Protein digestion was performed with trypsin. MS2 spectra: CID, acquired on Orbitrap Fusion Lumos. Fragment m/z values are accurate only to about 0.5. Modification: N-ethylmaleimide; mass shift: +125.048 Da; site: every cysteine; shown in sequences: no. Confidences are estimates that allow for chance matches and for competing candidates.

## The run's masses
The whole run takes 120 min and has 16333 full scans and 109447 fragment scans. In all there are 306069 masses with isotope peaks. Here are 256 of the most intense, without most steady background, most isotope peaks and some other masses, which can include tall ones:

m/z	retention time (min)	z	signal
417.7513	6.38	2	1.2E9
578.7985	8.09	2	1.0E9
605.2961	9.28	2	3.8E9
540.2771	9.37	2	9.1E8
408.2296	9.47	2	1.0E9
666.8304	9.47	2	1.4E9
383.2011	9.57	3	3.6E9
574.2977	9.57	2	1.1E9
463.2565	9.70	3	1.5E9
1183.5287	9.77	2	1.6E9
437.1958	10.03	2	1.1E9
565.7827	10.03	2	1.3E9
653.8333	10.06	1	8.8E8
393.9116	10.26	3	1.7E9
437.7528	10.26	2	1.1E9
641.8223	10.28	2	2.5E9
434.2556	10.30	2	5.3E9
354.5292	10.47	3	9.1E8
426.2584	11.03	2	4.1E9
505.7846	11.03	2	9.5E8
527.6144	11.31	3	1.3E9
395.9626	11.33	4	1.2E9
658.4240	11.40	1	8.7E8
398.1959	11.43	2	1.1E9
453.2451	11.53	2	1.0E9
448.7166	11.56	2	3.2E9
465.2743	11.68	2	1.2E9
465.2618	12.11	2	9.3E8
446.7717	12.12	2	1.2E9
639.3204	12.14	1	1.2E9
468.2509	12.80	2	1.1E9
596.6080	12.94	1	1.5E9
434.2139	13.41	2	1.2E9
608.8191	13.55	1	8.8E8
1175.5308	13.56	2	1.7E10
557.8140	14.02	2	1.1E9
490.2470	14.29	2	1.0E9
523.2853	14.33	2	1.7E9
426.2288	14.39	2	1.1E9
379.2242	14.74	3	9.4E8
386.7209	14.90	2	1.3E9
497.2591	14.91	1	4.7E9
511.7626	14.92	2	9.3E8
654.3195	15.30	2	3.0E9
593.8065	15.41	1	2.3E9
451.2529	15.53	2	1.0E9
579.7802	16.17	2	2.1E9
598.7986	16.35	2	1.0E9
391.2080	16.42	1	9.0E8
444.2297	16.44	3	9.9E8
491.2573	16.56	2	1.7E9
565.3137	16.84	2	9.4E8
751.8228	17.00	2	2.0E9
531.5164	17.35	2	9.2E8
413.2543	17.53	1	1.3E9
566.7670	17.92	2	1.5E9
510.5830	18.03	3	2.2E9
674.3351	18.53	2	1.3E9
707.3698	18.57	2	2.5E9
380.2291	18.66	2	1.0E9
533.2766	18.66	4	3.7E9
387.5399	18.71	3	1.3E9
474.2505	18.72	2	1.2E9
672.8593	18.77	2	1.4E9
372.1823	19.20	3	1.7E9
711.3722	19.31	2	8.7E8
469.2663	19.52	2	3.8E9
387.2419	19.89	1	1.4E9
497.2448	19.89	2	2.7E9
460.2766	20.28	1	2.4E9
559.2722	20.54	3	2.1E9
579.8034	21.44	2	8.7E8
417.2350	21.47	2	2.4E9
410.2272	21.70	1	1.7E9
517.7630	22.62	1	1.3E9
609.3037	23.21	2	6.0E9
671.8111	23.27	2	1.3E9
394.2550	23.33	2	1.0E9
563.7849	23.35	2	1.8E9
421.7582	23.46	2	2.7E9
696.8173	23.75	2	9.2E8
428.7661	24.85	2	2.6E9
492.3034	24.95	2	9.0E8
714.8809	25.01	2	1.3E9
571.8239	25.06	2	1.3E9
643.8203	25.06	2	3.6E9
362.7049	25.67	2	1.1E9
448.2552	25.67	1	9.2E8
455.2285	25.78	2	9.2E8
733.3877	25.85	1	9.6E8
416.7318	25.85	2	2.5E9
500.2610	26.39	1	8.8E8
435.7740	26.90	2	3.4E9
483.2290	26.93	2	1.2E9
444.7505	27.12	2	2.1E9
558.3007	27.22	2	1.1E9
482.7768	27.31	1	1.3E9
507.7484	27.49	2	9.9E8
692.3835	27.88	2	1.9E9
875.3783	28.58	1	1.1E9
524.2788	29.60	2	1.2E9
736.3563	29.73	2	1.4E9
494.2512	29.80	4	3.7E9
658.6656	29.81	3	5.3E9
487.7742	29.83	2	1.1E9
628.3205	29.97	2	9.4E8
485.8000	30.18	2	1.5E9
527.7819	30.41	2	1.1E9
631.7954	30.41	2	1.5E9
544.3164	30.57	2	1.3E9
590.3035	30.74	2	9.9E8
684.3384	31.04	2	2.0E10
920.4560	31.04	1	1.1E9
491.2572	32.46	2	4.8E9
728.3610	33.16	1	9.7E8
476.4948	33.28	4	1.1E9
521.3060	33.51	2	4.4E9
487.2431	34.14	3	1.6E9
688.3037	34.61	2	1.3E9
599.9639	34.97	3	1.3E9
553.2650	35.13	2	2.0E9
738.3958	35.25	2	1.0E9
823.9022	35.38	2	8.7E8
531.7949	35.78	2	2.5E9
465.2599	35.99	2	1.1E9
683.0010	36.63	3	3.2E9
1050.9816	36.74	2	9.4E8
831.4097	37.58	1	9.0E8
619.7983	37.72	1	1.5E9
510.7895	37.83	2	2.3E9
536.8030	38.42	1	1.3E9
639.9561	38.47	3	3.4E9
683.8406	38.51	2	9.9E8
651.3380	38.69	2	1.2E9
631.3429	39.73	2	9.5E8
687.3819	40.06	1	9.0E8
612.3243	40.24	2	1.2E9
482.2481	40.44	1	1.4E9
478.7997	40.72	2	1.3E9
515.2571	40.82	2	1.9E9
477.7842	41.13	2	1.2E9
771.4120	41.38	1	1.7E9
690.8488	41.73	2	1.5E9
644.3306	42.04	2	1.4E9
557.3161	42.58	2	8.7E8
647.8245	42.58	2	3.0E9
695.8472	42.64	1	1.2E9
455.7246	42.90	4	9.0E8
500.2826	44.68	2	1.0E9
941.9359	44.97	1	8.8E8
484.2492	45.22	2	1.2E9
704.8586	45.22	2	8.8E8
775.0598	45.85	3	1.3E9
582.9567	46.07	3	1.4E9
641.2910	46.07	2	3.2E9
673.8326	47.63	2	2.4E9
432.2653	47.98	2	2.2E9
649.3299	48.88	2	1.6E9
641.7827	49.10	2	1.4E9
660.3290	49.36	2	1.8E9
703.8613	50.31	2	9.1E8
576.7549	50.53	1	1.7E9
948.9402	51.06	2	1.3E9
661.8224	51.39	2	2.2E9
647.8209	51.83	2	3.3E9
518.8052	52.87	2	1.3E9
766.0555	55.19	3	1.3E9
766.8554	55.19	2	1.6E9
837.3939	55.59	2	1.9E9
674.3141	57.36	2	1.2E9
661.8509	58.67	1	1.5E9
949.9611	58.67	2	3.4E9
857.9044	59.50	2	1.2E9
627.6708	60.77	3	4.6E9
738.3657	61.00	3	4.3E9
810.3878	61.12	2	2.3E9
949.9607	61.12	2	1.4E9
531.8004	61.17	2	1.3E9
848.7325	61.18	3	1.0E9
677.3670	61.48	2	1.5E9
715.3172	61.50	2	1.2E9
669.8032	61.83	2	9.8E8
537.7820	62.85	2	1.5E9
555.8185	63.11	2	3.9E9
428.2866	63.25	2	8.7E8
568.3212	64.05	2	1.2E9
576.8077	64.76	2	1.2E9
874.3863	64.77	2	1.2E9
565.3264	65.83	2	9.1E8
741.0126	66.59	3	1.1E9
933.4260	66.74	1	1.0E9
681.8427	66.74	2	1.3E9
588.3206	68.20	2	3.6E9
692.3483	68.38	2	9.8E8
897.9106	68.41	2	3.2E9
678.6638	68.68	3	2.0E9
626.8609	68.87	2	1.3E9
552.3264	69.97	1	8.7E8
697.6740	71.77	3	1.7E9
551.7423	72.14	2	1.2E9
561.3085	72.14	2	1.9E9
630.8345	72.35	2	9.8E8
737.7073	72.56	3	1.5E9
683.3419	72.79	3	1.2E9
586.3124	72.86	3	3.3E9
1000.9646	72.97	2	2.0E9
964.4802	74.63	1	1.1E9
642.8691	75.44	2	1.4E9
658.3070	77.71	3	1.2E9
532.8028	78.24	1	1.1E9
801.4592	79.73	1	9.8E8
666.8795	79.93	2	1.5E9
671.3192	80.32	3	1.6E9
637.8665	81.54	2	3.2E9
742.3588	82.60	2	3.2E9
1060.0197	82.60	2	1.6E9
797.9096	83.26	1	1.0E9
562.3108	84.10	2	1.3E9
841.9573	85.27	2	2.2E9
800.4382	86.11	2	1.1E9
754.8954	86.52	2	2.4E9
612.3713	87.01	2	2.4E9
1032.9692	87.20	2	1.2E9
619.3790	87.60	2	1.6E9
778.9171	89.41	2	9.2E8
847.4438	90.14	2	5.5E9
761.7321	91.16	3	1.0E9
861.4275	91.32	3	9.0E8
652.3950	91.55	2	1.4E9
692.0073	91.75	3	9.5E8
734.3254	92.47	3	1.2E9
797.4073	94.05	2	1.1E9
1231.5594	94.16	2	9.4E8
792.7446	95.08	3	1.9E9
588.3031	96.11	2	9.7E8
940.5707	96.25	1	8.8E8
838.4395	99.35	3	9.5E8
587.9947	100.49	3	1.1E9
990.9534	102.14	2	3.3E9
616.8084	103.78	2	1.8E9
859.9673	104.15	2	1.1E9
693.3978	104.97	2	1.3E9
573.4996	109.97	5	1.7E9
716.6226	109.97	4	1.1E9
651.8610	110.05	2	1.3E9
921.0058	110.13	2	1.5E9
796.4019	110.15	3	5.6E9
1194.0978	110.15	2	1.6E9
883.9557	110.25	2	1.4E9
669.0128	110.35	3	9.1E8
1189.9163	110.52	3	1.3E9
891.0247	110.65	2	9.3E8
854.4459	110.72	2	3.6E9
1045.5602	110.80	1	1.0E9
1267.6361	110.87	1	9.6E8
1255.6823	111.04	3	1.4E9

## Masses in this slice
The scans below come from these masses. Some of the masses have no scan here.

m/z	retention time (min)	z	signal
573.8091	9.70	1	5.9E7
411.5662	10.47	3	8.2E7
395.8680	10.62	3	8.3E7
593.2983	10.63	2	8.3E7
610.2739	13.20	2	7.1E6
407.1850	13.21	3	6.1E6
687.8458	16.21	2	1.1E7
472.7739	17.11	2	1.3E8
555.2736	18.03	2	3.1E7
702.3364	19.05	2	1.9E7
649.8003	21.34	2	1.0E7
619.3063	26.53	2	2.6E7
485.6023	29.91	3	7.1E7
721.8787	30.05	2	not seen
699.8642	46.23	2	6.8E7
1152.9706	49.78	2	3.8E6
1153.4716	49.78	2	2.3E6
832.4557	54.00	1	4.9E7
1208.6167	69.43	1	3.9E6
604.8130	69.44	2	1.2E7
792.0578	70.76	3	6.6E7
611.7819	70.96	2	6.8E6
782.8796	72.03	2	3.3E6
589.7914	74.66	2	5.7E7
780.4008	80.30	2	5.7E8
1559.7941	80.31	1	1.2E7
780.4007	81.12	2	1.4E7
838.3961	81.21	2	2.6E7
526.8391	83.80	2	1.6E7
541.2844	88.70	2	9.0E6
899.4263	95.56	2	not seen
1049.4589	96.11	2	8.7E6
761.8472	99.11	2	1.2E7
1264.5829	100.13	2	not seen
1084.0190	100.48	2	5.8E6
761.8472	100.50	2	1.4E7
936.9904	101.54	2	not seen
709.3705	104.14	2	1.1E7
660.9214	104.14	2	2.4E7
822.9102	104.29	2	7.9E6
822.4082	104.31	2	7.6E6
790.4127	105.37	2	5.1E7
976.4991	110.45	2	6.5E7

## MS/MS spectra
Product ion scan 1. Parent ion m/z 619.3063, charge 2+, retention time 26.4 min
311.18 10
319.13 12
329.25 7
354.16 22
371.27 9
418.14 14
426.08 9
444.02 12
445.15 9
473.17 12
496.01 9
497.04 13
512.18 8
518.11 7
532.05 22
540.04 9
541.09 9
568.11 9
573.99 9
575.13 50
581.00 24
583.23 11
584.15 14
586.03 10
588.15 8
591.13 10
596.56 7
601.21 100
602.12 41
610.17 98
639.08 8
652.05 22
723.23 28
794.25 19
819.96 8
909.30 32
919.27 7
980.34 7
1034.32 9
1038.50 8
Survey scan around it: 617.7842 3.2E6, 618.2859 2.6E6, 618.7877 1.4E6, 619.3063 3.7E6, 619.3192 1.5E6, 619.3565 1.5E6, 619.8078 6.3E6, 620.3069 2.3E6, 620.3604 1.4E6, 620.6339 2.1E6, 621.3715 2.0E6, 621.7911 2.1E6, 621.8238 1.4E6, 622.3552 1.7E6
Assignment: VGTADAAAYVDGK - firm
Assigned peaks: 319.13 = y3, 418.14 = y4, 426.08 = b5-H2O, 444.02 = b5, 497.04 = b6-H2O, 541.09 = y11 2+, 568.11 = b7-H2O, 581.00 = y5, 586.03 = b7, 610.17 = precursor-H2O 2+, 639.08 = b8-H2O, 652.05 = y6, 723.23 = y7, 794.25 = y8, 909.30 = y9, 919.27 = b10, 980.34 = y10, 1034.32 = b11

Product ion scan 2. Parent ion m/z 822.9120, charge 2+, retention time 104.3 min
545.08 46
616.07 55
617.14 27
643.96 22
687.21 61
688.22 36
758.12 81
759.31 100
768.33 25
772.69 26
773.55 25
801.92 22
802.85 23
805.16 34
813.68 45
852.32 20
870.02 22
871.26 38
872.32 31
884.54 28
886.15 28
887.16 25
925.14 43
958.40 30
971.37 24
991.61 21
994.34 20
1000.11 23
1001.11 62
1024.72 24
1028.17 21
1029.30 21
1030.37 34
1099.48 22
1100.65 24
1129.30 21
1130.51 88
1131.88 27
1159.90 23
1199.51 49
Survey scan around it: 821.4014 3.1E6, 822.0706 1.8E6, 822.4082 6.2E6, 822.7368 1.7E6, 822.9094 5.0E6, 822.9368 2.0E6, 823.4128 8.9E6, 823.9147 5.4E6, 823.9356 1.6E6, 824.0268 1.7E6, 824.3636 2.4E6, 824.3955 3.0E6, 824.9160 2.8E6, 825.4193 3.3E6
Assignment: DGNDLEEIAAAVEVAK selected as M+1 - fair
Assigned peaks: 545.08 = y5, 616.07 = y6, 617.14 = y6 iso1, 643.96 = b6, 687.21 = y7, 688.22 = y7 iso1, 758.12 = y8, 871.26 = y9, 886.15 = b8, 1000.11 = y10 or a10, 1028.17 = b10, 1129.30 = y11

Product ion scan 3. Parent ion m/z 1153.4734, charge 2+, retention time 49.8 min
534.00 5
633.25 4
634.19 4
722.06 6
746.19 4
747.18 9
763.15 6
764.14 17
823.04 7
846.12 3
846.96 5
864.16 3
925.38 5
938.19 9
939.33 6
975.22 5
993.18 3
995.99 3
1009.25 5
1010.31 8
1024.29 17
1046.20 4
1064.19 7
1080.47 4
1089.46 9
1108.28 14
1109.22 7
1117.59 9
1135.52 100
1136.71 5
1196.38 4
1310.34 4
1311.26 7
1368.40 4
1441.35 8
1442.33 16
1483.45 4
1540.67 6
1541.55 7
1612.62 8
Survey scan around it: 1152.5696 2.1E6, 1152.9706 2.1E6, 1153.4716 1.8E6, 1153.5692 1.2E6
Assignment: NAEESYAVMDDAADTGMSGGSAR selected as M+1 - good
Assigned peaks: 534.00 = y6, 722.06 = y8, 747.18 = b7-H2O, 823.04 = y9, 846.12 = b8-H2O, 864.16 = b8, 938.19 = y10, 939.33 = y10 iso1, 995.99 = y20 2+, 1009.25 = y11, 1080.47 = y12, 1310.34 = y14, 1441.35 = y15

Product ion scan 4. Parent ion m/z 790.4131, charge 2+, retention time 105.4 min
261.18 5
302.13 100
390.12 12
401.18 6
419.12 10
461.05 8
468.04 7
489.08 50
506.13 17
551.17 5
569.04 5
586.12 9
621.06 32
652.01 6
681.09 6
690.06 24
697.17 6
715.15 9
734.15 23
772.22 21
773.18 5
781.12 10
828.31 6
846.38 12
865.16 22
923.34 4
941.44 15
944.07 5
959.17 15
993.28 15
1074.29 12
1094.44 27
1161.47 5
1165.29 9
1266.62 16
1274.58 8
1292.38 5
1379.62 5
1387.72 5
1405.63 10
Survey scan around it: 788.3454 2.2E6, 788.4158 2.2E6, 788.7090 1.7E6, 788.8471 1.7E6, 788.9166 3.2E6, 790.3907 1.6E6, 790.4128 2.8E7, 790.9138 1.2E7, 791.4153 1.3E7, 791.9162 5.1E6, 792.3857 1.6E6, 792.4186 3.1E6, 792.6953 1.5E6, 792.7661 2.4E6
Assignment: TVITATQMLDSMIR - firm
Assigned peaks: 401.18 = y3-H2O, 419.12 = y3, 468.04 = b5-H2O, 489.08 = y4-NH3, 506.13 = y4, 569.04 = b6-H2O, 621.06 = y5, 681.09 = y12-H2O 2+, 690.06 = y12 2+, 697.17 = b7-H2O, 715.15 = b7, 734.15 = y6, 781.12 = precursor-H2O 2+, 828.31 = b8-H2O, 846.38 = b8, 865.16 = y7, 941.44 = b9-H2O, 959.17 = b9, 993.28 = y8, 1074.29 = b10, 1094.44 = y9, 1161.47 = b11, 1165.29 = y10, 1266.62 = y11, 1274.58 = b12-H2O, 1292.38 = b12, 1379.62 = y12, 1405.63 = b13

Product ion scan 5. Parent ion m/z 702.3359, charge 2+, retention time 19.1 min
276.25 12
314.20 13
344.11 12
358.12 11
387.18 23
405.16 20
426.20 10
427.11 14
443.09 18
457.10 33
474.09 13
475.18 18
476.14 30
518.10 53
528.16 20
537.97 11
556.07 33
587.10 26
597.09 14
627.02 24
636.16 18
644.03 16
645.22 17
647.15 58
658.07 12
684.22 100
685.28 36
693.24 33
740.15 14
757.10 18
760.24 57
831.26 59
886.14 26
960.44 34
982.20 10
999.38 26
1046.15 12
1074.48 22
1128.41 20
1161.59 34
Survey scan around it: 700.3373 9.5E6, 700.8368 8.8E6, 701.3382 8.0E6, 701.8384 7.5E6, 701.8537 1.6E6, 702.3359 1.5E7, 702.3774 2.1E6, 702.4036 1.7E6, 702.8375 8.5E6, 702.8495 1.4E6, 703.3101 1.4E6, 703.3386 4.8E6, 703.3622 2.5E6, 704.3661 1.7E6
Assignment: GGQSNEALELEEK - firm
Assigned peaks: 276.25 = y2, 405.16 = y3, 426.20 = b5-H2O, 427.11 = b5-NH3, 518.10 = y4, 537.97 = y9 2+, 556.07 = b6-NH3, 627.02 = b7-NH3, 644.03 = b7, 645.22 = y11 2+, 647.15 = y5, 693.24 = precursor-H2O 2+, 740.15 = b8-NH3, 757.10 = b8, 760.24 = y6, 831.26 = y7, 886.14 = b9, 960.44 = y8, 982.20 = b10-NH3, 999.38 = b10, 1074.48 = y9, 1128.41 = b11, 1161.59 = y10

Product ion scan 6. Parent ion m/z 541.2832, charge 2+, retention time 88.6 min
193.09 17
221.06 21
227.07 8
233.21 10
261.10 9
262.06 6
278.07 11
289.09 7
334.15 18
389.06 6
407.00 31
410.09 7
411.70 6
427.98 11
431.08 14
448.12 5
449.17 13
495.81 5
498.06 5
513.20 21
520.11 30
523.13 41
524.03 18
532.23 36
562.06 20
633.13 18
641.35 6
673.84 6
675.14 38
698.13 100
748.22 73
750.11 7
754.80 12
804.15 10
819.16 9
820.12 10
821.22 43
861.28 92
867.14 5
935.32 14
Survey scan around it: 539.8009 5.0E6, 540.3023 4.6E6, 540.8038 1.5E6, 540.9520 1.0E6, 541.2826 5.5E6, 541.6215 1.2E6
Assignment: GYLDILEMK - firm
Assigned peaks: 193.09 = a2, 221.06 = b2, 261.10 = y2-NH3 or y4 2+, 278.07 = y2, 334.15 = b3, 389.06 = y3-H2O, 407.00 = y3, 431.08 = b4-H2O or y7 2+, 449.17 = b4, 520.11 = y4, 532.23 = precursor-H2O 2+, 562.06 = b5, 633.13 = y5, 675.14 = b6, 748.22 = y6, 804.15 = b7, 861.28 = y7, 935.32 = b8

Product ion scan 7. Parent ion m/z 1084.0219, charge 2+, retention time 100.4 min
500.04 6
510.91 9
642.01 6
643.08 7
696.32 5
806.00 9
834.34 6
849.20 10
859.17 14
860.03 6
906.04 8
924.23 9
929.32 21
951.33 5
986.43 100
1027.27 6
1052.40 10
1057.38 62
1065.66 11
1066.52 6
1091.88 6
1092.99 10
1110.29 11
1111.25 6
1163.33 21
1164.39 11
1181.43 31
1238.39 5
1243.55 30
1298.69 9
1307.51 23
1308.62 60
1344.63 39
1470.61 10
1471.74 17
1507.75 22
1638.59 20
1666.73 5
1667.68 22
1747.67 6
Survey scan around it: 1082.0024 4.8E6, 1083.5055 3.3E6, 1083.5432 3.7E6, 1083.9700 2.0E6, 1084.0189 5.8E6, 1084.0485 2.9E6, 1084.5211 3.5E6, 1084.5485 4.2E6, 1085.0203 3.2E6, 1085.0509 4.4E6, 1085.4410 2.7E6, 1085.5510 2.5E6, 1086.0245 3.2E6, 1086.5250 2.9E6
Assignment: EADNVMYTWAGPEIAVATTK - good
Assigned peaks: 510.91 = b5-H2O, 642.01 = b6-H2O, 643.08 = b6-NH3, 806.00 = b7-NH3, 906.04 = b8-H2O, 924.23 = b8, 929.32 = y9, 986.43 = y10, 1057.38 = y11, 1110.29 = b9, 1111.25 = b9 iso1, 1163.33 = b10-H2O, 1181.43 = b10, 1238.39 = b11, 1243.55 = y12, 1307.51 = a12, 1344.63 = y13, 1507.75 = y14, 1638.59 = y15, 1747.67 = b16

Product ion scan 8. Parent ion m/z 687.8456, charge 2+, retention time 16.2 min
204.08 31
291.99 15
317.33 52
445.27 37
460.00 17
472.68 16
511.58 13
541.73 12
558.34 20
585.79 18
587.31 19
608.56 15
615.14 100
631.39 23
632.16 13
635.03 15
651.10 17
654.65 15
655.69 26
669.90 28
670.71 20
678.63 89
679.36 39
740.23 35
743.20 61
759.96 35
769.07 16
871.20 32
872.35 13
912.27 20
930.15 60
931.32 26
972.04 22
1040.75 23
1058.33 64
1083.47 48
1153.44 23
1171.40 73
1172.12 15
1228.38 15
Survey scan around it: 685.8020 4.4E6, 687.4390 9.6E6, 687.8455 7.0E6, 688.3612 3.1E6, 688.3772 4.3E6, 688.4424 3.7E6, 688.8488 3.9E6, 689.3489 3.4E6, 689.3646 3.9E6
Assignment: ASDETQQGLQIGK - firm
Assigned peaks: 204.08 = y2, 317.33 = y3, 445.27 = y4, 558.34 = y5, 608.56 = y11 2+, 615.14 = y6, 678.63 = precursor-H2O 2+, 743.20 = y7, 759.96 = b7, 871.20 = y8, 872.35 = y8 iso1, 912.27 = b9-H2O, 930.15 = b9, 931.32 = b9 iso1, 1058.33 = b10, 1153.44 = b11-H2O, 1171.40 = b11, 1228.38 = b12

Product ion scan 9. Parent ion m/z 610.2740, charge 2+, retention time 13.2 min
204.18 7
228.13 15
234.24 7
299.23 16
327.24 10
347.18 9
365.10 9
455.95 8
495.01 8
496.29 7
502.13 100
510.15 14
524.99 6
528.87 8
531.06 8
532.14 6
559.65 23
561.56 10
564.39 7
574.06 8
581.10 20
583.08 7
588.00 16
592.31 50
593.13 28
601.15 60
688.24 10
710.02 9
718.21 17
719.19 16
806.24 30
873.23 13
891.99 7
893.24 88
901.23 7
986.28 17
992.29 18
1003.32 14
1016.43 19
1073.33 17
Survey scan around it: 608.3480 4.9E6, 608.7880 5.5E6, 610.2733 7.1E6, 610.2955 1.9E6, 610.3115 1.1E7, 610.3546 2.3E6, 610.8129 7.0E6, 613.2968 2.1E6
Assignment: TDGCHAYLSK - firm
Assigned peaks: 347.18 = y3, 502.13 = b4 or y8 2+, 510.15 = y4, 559.65 = y9 2+, 581.10 = y5, 601.15 = precursor-H2O 2+, 710.02 = b6, 718.21 = y6, 873.23 = b7, 986.28 = b8, 1003.32 = y8, 1073.33 = b9

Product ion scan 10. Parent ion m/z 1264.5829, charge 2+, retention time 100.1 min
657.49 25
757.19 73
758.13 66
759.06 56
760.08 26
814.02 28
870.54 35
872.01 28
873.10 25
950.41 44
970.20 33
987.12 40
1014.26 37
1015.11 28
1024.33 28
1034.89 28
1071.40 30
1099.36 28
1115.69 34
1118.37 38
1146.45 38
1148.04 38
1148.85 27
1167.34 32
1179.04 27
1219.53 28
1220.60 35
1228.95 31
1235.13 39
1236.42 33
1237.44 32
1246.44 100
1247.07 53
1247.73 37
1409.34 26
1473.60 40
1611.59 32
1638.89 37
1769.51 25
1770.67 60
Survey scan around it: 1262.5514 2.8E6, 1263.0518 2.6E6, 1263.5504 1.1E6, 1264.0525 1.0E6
Assignment: unassigned

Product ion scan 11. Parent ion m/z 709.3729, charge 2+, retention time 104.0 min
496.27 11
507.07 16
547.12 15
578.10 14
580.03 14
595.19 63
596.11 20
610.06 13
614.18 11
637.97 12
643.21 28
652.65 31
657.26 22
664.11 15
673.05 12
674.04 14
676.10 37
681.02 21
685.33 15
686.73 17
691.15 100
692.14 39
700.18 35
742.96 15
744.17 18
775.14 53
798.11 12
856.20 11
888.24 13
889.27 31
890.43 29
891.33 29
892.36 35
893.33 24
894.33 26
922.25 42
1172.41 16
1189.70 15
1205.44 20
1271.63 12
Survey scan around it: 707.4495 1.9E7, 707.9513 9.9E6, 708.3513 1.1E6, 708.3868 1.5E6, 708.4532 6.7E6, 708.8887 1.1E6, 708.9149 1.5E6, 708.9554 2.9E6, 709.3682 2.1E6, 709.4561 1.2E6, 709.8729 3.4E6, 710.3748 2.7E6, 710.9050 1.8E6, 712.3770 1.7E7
Assignment: LDGPLFVEWDVK - firm
Assigned peaks: 547.12 = y4, 595.19 = y10 2+, 643.21 = b6, 652.65 = y11 2+, 676.10 = y5, 700.18 = precursor-H2O 2+, 775.14 = y6, 922.25 = y7, 1172.41 = b10

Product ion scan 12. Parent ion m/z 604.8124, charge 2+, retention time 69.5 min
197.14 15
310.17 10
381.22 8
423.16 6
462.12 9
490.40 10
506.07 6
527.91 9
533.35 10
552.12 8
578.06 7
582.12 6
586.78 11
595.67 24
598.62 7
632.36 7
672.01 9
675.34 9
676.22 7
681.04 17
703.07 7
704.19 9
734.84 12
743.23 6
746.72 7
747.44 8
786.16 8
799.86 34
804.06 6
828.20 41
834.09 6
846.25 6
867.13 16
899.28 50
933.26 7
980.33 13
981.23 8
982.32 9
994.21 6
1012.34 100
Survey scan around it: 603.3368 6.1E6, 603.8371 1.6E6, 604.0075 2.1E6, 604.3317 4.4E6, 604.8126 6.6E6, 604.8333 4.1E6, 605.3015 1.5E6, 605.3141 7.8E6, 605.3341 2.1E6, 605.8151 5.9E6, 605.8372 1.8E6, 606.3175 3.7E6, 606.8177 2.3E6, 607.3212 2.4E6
Assignment: PVIAFEEFEK - firm
Assigned peaks: 197.14 = b2, 310.17 = b3, 381.22 = b4, 423.16 = y3, 552.12 = y4, 595.67 = precursor-H2O 2+, 681.04 = y5, 786.16 = b7, 828.20 = y6, 899.28 = y7, 933.26 = b8, 994.21 = y8-H2O, 1012.34 = y8

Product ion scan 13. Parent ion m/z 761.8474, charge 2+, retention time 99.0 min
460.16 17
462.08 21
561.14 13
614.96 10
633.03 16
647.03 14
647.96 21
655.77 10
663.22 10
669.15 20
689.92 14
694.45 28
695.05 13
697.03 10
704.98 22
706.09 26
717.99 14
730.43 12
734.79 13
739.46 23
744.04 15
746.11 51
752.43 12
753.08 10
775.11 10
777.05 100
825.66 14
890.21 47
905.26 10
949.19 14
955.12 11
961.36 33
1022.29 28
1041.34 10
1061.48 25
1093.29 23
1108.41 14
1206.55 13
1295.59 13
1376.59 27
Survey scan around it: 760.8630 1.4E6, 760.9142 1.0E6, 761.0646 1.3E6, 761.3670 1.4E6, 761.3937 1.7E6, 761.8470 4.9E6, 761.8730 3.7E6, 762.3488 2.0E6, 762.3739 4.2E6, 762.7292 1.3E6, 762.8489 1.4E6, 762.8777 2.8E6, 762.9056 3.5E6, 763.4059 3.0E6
Assignment: GCEFALSEVWEK - firm
Assigned peaks: 462.08 = y3, 561.14 = y4, 614.96 = b5-H2O, 633.03 = b5, 746.11 = b6, 777.05 = y6, 890.21 = y7, 961.36 = y8, 1061.48 = b9, 1108.41 = y9, 1376.59 = b11

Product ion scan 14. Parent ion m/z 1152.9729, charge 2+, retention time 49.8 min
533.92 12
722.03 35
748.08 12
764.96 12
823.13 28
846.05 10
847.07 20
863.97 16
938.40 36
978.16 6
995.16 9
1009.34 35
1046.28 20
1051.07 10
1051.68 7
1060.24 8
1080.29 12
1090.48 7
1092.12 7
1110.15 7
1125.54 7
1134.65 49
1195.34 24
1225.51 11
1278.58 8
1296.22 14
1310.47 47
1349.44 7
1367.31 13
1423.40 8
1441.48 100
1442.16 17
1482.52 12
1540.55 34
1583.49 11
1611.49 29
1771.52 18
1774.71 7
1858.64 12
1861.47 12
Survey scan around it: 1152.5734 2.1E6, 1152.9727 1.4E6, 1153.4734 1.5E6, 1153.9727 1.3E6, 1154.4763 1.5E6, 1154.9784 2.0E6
Assignment: NAEESYAVMDDAADTGMSGGSAR - firm
Assigned peaks: 533.92 = y6, 722.03 = y8, 748.08 = b7-NH3, 764.96 = b7, 823.13 = y9, 846.05 = b8-H2O, 847.07 = b8-NH3, 863.97 = b8, 938.40 = y10, 978.16 = b9-NH3, 995.16 = b9, 1009.34 = y11, 1060.24 = y21 2+, 1080.29 = y12, 1092.12 = b10-H2O, 1110.15 = b10, 1195.34 = y13, 1225.51 = b11, 1296.22 = b12, 1310.47 = y14, 1349.44 = b13-H2O, 1367.31 = b13, 1423.40 = y15-H2O, 1441.48 = y15, 1482.52 = b14, 1540.55 = y16, 1583.49 = b15, 1611.49 = y17, 1771.52 = b17, 1774.71 = y18, 1858.64 = b18, 1861.47 = y19

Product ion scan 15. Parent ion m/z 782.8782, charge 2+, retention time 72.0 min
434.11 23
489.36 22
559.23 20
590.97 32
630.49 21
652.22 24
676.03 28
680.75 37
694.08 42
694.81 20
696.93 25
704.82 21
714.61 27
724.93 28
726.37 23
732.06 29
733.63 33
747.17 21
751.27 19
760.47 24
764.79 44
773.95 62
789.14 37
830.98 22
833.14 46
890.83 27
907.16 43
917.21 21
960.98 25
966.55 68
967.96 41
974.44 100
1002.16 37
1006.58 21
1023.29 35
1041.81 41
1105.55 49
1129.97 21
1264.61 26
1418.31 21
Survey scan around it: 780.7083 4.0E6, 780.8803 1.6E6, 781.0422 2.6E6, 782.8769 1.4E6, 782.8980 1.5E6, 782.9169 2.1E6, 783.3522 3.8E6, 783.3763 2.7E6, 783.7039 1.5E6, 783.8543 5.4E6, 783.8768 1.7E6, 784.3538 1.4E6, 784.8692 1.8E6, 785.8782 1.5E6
Assignment: GVGDMMGGALIETSAR - fair
Assigned peaks: 434.11 = y4, 590.97 = b6, 676.03 = y6, 704.82 = y14 2+ or b8, 773.95 = precursor-H2O 2+, 789.14 = y7, 917.21 = y9, 974.44 = y10, 1002.16 = b11, 1105.55 = y11

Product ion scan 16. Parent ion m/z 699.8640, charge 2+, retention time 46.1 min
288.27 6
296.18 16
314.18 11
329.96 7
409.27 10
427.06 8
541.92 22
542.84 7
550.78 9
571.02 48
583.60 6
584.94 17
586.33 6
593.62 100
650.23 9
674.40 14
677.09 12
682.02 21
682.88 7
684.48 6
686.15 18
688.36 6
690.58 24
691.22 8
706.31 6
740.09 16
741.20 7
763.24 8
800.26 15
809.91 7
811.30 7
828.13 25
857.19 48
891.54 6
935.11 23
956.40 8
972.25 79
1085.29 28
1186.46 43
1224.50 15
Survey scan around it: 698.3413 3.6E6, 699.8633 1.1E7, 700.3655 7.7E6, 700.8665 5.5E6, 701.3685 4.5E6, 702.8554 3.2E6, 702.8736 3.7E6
Assignment: VITIDGNDPDAIR - firm
Assigned peaks: 288.27 = y2, 296.18 = b3-H2O, 314.18 = b3, 409.27 = b4-H2O, 427.06 = b4, 541.92 = b5, 542.84 = b5 iso1, 571.02 = y5, 593.62 = y11 2+, 650.23 = y12 2+, 686.15 = y6, 690.58 = precursor-H2O 2+, 800.26 = y7, 811.30 = b8-NH3, 828.13 = b8, 857.19 = y8, 972.25 = y9, 1085.29 = y10, 1186.46 = y11, 1224.50 = b12

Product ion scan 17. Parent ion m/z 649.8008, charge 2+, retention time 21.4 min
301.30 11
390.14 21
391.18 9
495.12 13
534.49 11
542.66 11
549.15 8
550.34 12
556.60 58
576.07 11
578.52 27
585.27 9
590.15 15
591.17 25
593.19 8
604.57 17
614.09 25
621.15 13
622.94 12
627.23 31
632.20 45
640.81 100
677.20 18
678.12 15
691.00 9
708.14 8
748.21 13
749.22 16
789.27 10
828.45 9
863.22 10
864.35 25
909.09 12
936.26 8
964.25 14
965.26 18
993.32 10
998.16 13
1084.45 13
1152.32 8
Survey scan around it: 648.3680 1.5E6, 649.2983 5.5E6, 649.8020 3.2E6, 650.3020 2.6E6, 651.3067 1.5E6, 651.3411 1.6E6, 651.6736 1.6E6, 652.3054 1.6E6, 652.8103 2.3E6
Assignment: DATFDQADFLR - good
Assigned peaks: 550.34 = y4 or b5, 556.60 = y9 2+, 621.15 = y5, 640.81 = precursor-H2O 2+, 749.22 = b7 or y6, 864.35 = y7 or b8, 993.32 = b9-H2O or y8-H2O

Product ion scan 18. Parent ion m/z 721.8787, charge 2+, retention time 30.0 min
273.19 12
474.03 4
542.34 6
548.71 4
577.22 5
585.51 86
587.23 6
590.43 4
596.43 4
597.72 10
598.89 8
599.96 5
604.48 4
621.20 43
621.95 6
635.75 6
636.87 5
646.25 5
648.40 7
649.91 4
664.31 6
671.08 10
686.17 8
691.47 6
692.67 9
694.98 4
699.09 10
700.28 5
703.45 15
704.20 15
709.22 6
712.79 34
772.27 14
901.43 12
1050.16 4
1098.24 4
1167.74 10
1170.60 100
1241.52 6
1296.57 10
Assignment: NSAPTAEGQLEVVK - firm
Assigned peaks: 273.19 = b3, 474.03 = y4, 542.34 = b6, 585.51 = y11 2+, 587.23 = y5, 621.20 = y12 2+, 671.08 = b7, 712.79 = precursor-H2O 2+, 772.27 = y7, 901.43 = y8, 1098.24 = b11, 1170.60 = y11, 1241.52 = y12, 1296.57 = b13

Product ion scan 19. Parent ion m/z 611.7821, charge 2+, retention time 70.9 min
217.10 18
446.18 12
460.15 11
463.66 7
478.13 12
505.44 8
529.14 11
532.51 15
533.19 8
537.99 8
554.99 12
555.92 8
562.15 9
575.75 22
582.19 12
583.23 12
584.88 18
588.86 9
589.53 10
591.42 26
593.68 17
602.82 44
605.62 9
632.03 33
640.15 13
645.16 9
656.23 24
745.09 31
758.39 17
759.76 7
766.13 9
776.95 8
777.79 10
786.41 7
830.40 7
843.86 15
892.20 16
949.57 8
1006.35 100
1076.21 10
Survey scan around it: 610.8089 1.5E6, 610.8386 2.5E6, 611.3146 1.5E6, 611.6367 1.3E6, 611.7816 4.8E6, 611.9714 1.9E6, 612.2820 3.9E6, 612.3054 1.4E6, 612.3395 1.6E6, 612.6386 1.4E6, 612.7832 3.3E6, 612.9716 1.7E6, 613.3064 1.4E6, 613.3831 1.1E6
Assignment: SEGGFIWACK - firm
Assigned peaks: 217.10 = b2, 446.18 = y3, 460.15 = b5-H2O, 478.13 = b5, 591.42 = b6, 602.82 = precursor-H2O 2+, 632.03 = y4, 745.09 = y5, 830.40 = b8-H2O, 892.20 = y6, 949.57 = y7, 1006.35 = y8, 1076.21 = b9

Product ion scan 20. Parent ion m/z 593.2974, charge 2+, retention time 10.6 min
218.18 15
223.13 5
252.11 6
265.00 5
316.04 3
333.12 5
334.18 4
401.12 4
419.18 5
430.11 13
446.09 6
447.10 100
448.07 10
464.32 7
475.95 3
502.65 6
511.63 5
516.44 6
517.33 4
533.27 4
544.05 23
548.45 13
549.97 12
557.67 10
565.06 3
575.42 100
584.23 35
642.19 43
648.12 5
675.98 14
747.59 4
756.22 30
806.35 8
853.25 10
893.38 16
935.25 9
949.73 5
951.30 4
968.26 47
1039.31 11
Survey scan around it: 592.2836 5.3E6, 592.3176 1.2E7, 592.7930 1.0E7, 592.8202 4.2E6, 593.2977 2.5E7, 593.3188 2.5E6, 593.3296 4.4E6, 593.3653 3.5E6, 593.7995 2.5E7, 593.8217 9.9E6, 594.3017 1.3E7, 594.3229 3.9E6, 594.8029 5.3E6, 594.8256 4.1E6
Assignment: YEHNPVLDAK - firm
Assigned peaks: 218.18 = y2, 265.00 = a2, 316.04 = y3-NH3, 333.12 = y3, 430.11 = b3, 446.09 = y4, 447.10 = y8 2+, 502.65 = y9-H2O 2+, 544.05 = b4, 584.23 = precursor-H2O 2+, 642.19 = y6, 756.22 = y7, 853.25 = b7, 893.38 = y8, 951.30 = b8-NH3, 968.26 = b8, 1039.31 = b9

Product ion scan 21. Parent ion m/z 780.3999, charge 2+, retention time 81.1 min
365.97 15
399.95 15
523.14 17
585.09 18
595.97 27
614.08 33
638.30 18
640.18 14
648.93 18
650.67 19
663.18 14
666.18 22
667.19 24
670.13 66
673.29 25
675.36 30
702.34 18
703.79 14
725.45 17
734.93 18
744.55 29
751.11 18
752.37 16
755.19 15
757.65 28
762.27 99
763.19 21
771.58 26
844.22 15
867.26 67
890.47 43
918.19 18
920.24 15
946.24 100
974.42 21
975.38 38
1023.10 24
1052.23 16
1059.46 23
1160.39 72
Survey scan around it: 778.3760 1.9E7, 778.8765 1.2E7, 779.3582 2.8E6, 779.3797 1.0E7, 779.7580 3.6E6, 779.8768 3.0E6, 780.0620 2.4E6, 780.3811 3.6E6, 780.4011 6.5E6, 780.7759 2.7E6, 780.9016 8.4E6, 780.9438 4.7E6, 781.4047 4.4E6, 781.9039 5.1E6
Assignment: VSNVTLYLFDSSSK - good
Assigned peaks: 399.95 = b4, 523.14 = y5, 614.08 = b6, 670.13 = y6, 771.58 = precursor-H2O 2+, 890.47 = b8, 946.24 = y8, 1059.46 = y9, 1160.39 = y10

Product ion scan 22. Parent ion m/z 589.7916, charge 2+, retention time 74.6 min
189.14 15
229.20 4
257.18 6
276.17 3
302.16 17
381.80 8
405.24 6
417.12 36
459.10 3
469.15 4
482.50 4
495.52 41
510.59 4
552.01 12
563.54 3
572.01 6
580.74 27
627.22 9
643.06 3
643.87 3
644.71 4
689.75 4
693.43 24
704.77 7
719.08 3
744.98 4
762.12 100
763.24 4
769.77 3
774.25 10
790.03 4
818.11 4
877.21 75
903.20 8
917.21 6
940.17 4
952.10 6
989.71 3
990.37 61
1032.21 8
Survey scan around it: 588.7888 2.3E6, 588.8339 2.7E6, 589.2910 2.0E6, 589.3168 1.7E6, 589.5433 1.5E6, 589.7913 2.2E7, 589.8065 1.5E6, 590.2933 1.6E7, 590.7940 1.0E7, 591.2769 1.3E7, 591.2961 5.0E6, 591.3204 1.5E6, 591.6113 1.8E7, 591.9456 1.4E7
Assignment: GMLDPIFEEK - firm
Assigned peaks: 189.14 = b2, 276.17 = y2, 302.16 = b3, 381.80 = y6 2+, 405.24 = y3, 417.12 = b4, 495.52 = y8 2+, 552.01 = y4, 580.74 = precursor-H2O 2+, 627.22 = b6, 762.12 = y6, 763.24 = y6 iso1, 774.25 = b7, 877.21 = y7, 903.20 = b8, 990.37 = y8, 1032.21 = b9

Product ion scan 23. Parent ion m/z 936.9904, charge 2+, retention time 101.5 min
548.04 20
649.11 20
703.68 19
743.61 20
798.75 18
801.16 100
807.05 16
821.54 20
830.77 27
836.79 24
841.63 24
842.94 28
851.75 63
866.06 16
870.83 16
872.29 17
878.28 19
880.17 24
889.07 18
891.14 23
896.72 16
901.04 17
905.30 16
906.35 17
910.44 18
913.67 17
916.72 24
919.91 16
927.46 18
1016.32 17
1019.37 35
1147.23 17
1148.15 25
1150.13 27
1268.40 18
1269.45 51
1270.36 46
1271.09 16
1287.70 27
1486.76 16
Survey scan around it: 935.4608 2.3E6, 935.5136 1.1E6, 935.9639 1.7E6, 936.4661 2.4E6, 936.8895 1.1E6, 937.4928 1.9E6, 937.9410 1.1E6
Assignment: VATPLQLMGAEITGQTDK - fair
Assigned peaks: 548.04 = y5, 649.11 = y6, 801.16 = y15 2+, 851.75 = y16 2+, 891.14 = y8, 1019.37 = y10, 1150.13 = y11

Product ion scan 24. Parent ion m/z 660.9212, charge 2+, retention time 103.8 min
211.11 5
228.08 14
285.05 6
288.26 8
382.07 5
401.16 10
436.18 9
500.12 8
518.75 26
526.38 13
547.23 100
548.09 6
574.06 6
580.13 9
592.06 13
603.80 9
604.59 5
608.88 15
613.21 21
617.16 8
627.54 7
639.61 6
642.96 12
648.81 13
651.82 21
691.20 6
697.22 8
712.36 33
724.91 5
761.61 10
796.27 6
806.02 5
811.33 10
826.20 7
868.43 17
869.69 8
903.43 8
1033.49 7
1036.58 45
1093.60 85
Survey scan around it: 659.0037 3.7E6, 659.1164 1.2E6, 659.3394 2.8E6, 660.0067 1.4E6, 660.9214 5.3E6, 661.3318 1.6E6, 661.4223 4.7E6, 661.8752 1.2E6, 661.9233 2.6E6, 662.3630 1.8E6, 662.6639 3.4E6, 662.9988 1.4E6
Assignment: NIGPAGVVIVIIR - firm
Assigned peaks: 211.11 = b2-NH3, 228.08 = b2, 285.05 = b3, 288.26 = y2, 382.07 = b4, 401.16 = y3, 436.18 = b5-NH3, 500.12 = y4, 518.75 = y10 2+, 547.23 = y11 2+, 592.06 = b7-NH3, 603.80 = y12 2+, 613.21 = y5, 651.82 = precursor-H2O 2+, 691.20 = b8-NH3, 712.36 = y6, 811.33 = y7, 868.43 = y8, 903.43 = b10-NH3, 1033.49 = b11, 1036.58 = y10, 1093.60 = y11

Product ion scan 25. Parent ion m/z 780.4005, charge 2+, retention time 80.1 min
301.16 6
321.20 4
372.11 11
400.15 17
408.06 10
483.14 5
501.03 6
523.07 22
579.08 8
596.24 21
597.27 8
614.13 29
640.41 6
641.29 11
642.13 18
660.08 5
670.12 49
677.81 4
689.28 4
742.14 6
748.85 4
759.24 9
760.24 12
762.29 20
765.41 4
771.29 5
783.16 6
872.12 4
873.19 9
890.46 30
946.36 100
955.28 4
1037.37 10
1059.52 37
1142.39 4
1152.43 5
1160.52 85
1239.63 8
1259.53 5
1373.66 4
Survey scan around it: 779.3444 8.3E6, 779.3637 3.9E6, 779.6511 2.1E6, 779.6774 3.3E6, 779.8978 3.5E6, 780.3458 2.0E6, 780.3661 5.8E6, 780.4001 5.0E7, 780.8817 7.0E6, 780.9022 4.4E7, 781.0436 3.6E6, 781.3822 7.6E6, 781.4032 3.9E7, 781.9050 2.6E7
The same precursor as scan 21. Recurring here: that scan's b4, b6, b8, y5, y6, y8, y9 and y10.
Assignment: VSNVTLYLFDSSSK - firm
Assigned peaks: 301.16 = b3, 321.20 = y3, 372.11 = a4, 400.15 = b4, 408.06 = y4, 483.14 = b5-H2O, 501.03 = b5, 523.07 = y5, 596.24 = b6-H2O, 614.13 = b6, 670.12 = y6, 759.24 = b7-H2O, 760.24 = b7-NH3, 765.41 = y7-H2O, 771.29 = precursor-H2O 2+, 783.16 = y7, 873.19 = b8-NH3, 890.46 = b8, 946.36 = y8, 1037.37 = b9, 1059.52 = y9, 1142.39 = y10-H2O, 1152.43 = b10, 1160.52 = y10, 1239.63 = b11, 1259.53 = y11, 1373.66 = y12

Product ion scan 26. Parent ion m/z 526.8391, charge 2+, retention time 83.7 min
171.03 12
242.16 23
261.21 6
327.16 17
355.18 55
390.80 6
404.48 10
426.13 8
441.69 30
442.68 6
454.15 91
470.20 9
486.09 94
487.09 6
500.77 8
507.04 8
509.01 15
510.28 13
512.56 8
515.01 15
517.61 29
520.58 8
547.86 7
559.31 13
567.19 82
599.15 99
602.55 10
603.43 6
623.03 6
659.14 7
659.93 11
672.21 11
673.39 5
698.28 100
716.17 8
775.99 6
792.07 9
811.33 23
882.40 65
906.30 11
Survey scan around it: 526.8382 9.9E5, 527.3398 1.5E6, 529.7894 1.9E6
Assignment: LGAVIIPKEL - good; else LGAIVIPKEL - speculative
Two adjacent residues could be the other way round.
Assigned peaks (first sequence): 171.03 = b2, 242.16 = b3, 426.13 = a5, 441.69 = y8 2+, 454.15 = b5, 470.20 = y9 2+, 486.09 = y4, 487.09 = y4 iso1, 517.61 = precursor-H2O 2+, 567.19 = b6, 599.15 = y5, 811.33 = y7, 882.40 = y8

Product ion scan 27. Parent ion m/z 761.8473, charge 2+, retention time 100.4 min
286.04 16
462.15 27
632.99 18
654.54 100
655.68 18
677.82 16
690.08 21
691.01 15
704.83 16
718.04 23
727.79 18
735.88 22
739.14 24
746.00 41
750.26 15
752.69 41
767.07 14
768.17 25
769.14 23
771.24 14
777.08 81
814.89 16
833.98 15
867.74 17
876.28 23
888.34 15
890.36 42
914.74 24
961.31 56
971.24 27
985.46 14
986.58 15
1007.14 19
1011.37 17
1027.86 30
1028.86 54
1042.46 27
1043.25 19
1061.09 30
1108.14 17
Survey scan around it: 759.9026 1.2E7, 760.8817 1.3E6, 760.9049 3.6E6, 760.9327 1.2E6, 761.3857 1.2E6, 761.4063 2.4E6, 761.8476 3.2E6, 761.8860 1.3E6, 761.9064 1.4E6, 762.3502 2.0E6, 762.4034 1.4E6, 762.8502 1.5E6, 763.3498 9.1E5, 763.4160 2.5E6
The same precursor as scan 13. The peaks in common include scan 13's b5, b6, b9, y3, y6, y7, y8 and y9.
Assignment: GCEFALSEVWEK - firm
Assigned peaks: 286.04 = b2, 462.15 = y3, 632.99 = b5, 690.08 = y5, 746.00 = b6, 752.69 = precursor-H2O 2+, 777.08 = y6, 890.36 = y7, 961.31 = y8, 1061.09 = b9, 1108.14 = y9

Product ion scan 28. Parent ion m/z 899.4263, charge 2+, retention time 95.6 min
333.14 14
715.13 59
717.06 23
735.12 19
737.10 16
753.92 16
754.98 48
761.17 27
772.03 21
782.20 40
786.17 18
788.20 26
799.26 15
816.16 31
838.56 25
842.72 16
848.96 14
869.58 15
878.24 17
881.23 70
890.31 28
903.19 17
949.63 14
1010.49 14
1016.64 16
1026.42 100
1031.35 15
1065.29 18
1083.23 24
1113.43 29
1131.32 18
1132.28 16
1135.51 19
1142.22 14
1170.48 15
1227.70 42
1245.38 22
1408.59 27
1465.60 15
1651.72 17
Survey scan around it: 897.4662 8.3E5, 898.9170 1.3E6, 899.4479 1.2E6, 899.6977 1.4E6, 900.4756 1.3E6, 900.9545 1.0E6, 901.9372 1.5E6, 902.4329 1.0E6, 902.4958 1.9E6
Assignment: DCNLGGSPITPEGVWK - firm
Assigned peaks: 333.14 = y2, 715.13 = y6, 753.92 = b7-H2O, 754.98 = b7-NH3, 772.03 = b7, 799.26 = y7-NH3, 816.16 = y7, 890.31 = precursor-H2O 2+, 1026.42 = y9, 1065.29 = b10-H2O, 1083.23 = b10, 1113.43 = y10, 1170.48 = y11, 1227.70 = y12, 1465.60 = b14, 1651.72 = b15

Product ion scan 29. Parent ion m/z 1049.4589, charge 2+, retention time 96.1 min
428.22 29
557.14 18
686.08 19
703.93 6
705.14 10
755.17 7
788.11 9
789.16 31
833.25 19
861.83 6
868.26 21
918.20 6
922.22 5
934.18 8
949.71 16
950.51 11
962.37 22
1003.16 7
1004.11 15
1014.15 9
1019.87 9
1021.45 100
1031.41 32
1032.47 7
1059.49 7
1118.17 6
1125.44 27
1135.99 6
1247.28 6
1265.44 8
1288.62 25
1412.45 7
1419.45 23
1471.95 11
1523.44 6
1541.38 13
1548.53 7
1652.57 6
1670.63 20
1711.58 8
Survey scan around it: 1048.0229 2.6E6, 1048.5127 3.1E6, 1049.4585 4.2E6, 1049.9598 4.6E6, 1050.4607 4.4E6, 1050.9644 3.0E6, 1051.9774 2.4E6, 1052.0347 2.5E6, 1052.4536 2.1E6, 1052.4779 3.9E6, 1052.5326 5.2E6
Assignment: AESVYEMYYEFEEPVGR - firm
Assigned peaks: 428.22 = y4, 557.14 = y5, 686.08 = y6, 833.25 = y7, 949.71 = y15 2+, 962.37 = y8, 1014.15 = y16 2+, 1118.17 = b9-H2O, 1125.44 = y9, 1247.28 = b10-H2O, 1265.44 = b10, 1288.62 = y10, 1412.45 = b11, 1419.45 = y11, 1523.44 = b12-H2O, 1541.38 = b12, 1548.53 = y12, 1652.57 = b13-H2O, 1670.63 = b13, 1711.58 = y13

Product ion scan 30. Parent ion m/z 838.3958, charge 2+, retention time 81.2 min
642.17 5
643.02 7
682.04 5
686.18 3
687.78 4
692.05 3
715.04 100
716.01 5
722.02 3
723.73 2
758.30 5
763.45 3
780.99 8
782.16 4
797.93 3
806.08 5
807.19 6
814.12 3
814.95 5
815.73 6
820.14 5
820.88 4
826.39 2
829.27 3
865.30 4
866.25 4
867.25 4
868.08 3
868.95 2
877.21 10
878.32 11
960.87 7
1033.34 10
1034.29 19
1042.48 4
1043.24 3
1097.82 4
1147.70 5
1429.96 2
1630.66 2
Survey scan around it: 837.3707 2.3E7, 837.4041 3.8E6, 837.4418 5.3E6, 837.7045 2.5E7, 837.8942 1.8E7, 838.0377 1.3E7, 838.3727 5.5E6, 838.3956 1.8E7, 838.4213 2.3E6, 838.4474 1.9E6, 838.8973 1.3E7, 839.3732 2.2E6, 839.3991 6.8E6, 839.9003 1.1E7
Assignment: DMPANLGVADMGDGLAK selected as M+1 - speculative
Assigned peaks: 642.17 = b6, 682.04 = b7-NH3, 715.04 = y15 2+, 877.21 = y9, 1033.34 = y11

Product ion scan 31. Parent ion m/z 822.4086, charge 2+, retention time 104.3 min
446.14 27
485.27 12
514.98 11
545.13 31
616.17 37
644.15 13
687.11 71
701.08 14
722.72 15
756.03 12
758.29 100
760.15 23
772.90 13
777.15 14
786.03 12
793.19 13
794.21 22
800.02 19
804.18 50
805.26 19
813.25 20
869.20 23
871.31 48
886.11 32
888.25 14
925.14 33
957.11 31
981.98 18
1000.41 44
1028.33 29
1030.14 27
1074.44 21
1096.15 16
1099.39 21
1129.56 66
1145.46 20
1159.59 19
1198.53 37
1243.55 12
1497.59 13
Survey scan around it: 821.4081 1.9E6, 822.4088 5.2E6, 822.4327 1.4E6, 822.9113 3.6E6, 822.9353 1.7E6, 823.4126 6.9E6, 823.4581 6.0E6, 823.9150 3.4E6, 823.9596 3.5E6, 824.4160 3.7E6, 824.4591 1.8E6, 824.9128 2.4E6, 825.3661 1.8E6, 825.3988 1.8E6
Assignment: DGNDLEEIAAAVEVAK - firm
Assigned peaks: 446.14 = y4, 514.98 = b5, 545.13 = y5, 616.17 = y6, 644.15 = b6, 687.11 = y7, 756.03 = b7-NH3, 758.29 = y8, 772.90 = b7, 813.25 = precursor-H2O 2+, 869.20 = b8-NH3, 871.31 = y9, 886.11 = b8, 957.11 = b9, 1000.41 = y10, 1028.33 = b10, 1099.39 = b11, 1129.56 = y11, 1198.53 = b12, 1497.59 = b15

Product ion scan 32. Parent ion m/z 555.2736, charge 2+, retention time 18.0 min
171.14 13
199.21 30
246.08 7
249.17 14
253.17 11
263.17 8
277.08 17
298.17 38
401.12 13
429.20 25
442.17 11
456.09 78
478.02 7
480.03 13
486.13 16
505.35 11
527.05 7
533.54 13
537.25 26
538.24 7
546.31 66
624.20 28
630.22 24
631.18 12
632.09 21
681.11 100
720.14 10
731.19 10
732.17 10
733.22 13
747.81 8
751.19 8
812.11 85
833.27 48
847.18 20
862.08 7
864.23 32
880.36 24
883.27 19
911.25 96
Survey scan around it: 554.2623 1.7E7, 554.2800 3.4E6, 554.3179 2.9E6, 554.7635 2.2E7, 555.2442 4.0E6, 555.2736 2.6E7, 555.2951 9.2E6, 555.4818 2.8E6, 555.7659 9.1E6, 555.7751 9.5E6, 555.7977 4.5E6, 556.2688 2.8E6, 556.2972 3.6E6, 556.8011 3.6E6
Assignment: VVVMGGDNYR - firm
Assigned peaks: 171.14 = a2, 199.21 = b2, 298.17 = b3, 401.12 = a4, 429.20 = b4, 456.09 = y8 2+, 486.13 = b5, 546.31 = precursor-H2O 2+, 624.20 = y5, 630.22 = a7, 681.11 = y6, 812.11 = y7, 911.25 = y8

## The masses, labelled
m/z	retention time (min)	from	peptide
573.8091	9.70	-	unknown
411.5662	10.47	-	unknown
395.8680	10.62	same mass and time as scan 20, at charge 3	YEHNPVLDAK
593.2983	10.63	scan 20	YEHNPVLDAK
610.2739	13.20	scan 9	TDGCHAYLSK
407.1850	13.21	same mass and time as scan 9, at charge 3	TDGCHAYLSK
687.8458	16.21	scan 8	ASDETQQGLQIGK
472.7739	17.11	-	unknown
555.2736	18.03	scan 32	VVVMGGDNYR
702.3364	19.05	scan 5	GGQSNEALELEEK
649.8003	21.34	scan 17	DATFDQADFLR
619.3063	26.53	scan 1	VGTADAAAYVDGK
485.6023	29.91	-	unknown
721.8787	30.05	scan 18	NSAPTAEGQLEVVK
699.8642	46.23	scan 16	VITIDGNDPDAIR
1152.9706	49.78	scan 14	NAEESYAVMDDAADTGMSGGSAR
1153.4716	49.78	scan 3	NAEESYAVMDDAADTGMSGGSAR selected as M+1
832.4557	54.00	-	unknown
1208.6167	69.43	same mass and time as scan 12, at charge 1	PVIAFEEFEK
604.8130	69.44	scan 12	PVIAFEEFEK
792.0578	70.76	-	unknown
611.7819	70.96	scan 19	SEGGFIWACK
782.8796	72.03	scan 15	GVGDMMGGALIETSAR (uncertain)
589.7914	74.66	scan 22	GMLDPIFEEK
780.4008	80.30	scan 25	VSNVTLYLFDSSSK
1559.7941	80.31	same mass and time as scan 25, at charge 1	VSNVTLYLFDSSSK
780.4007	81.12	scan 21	VSNVTLYLFDSSSK
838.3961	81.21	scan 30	DMPANLGVADMGDGLAK selected as M+1 (only a guess)
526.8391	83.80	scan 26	LGAVIIPKEL
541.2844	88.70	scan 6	GYLDILEMK
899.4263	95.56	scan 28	DCNLGGSPITPEGVWK
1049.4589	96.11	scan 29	AESVYEMYYEFEEPVGR
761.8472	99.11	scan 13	GCEFALSEVWEK
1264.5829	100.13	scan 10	unknown
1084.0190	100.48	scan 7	EADNVMYTWAGPEIAVATTK
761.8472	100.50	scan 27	GCEFALSEVWEK
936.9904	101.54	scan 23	VATPLQLMGAEITGQTDK (uncertain)
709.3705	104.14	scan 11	LDGPLFVEWDVK
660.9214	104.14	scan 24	NIGPAGVVIVIIR
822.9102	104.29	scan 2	DGNDLEEIAAAVEVAK selected as M+1 (uncertain)
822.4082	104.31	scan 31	DGNDLEEIAAAVEVAK
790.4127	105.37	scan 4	TVITATQMLDSMIR
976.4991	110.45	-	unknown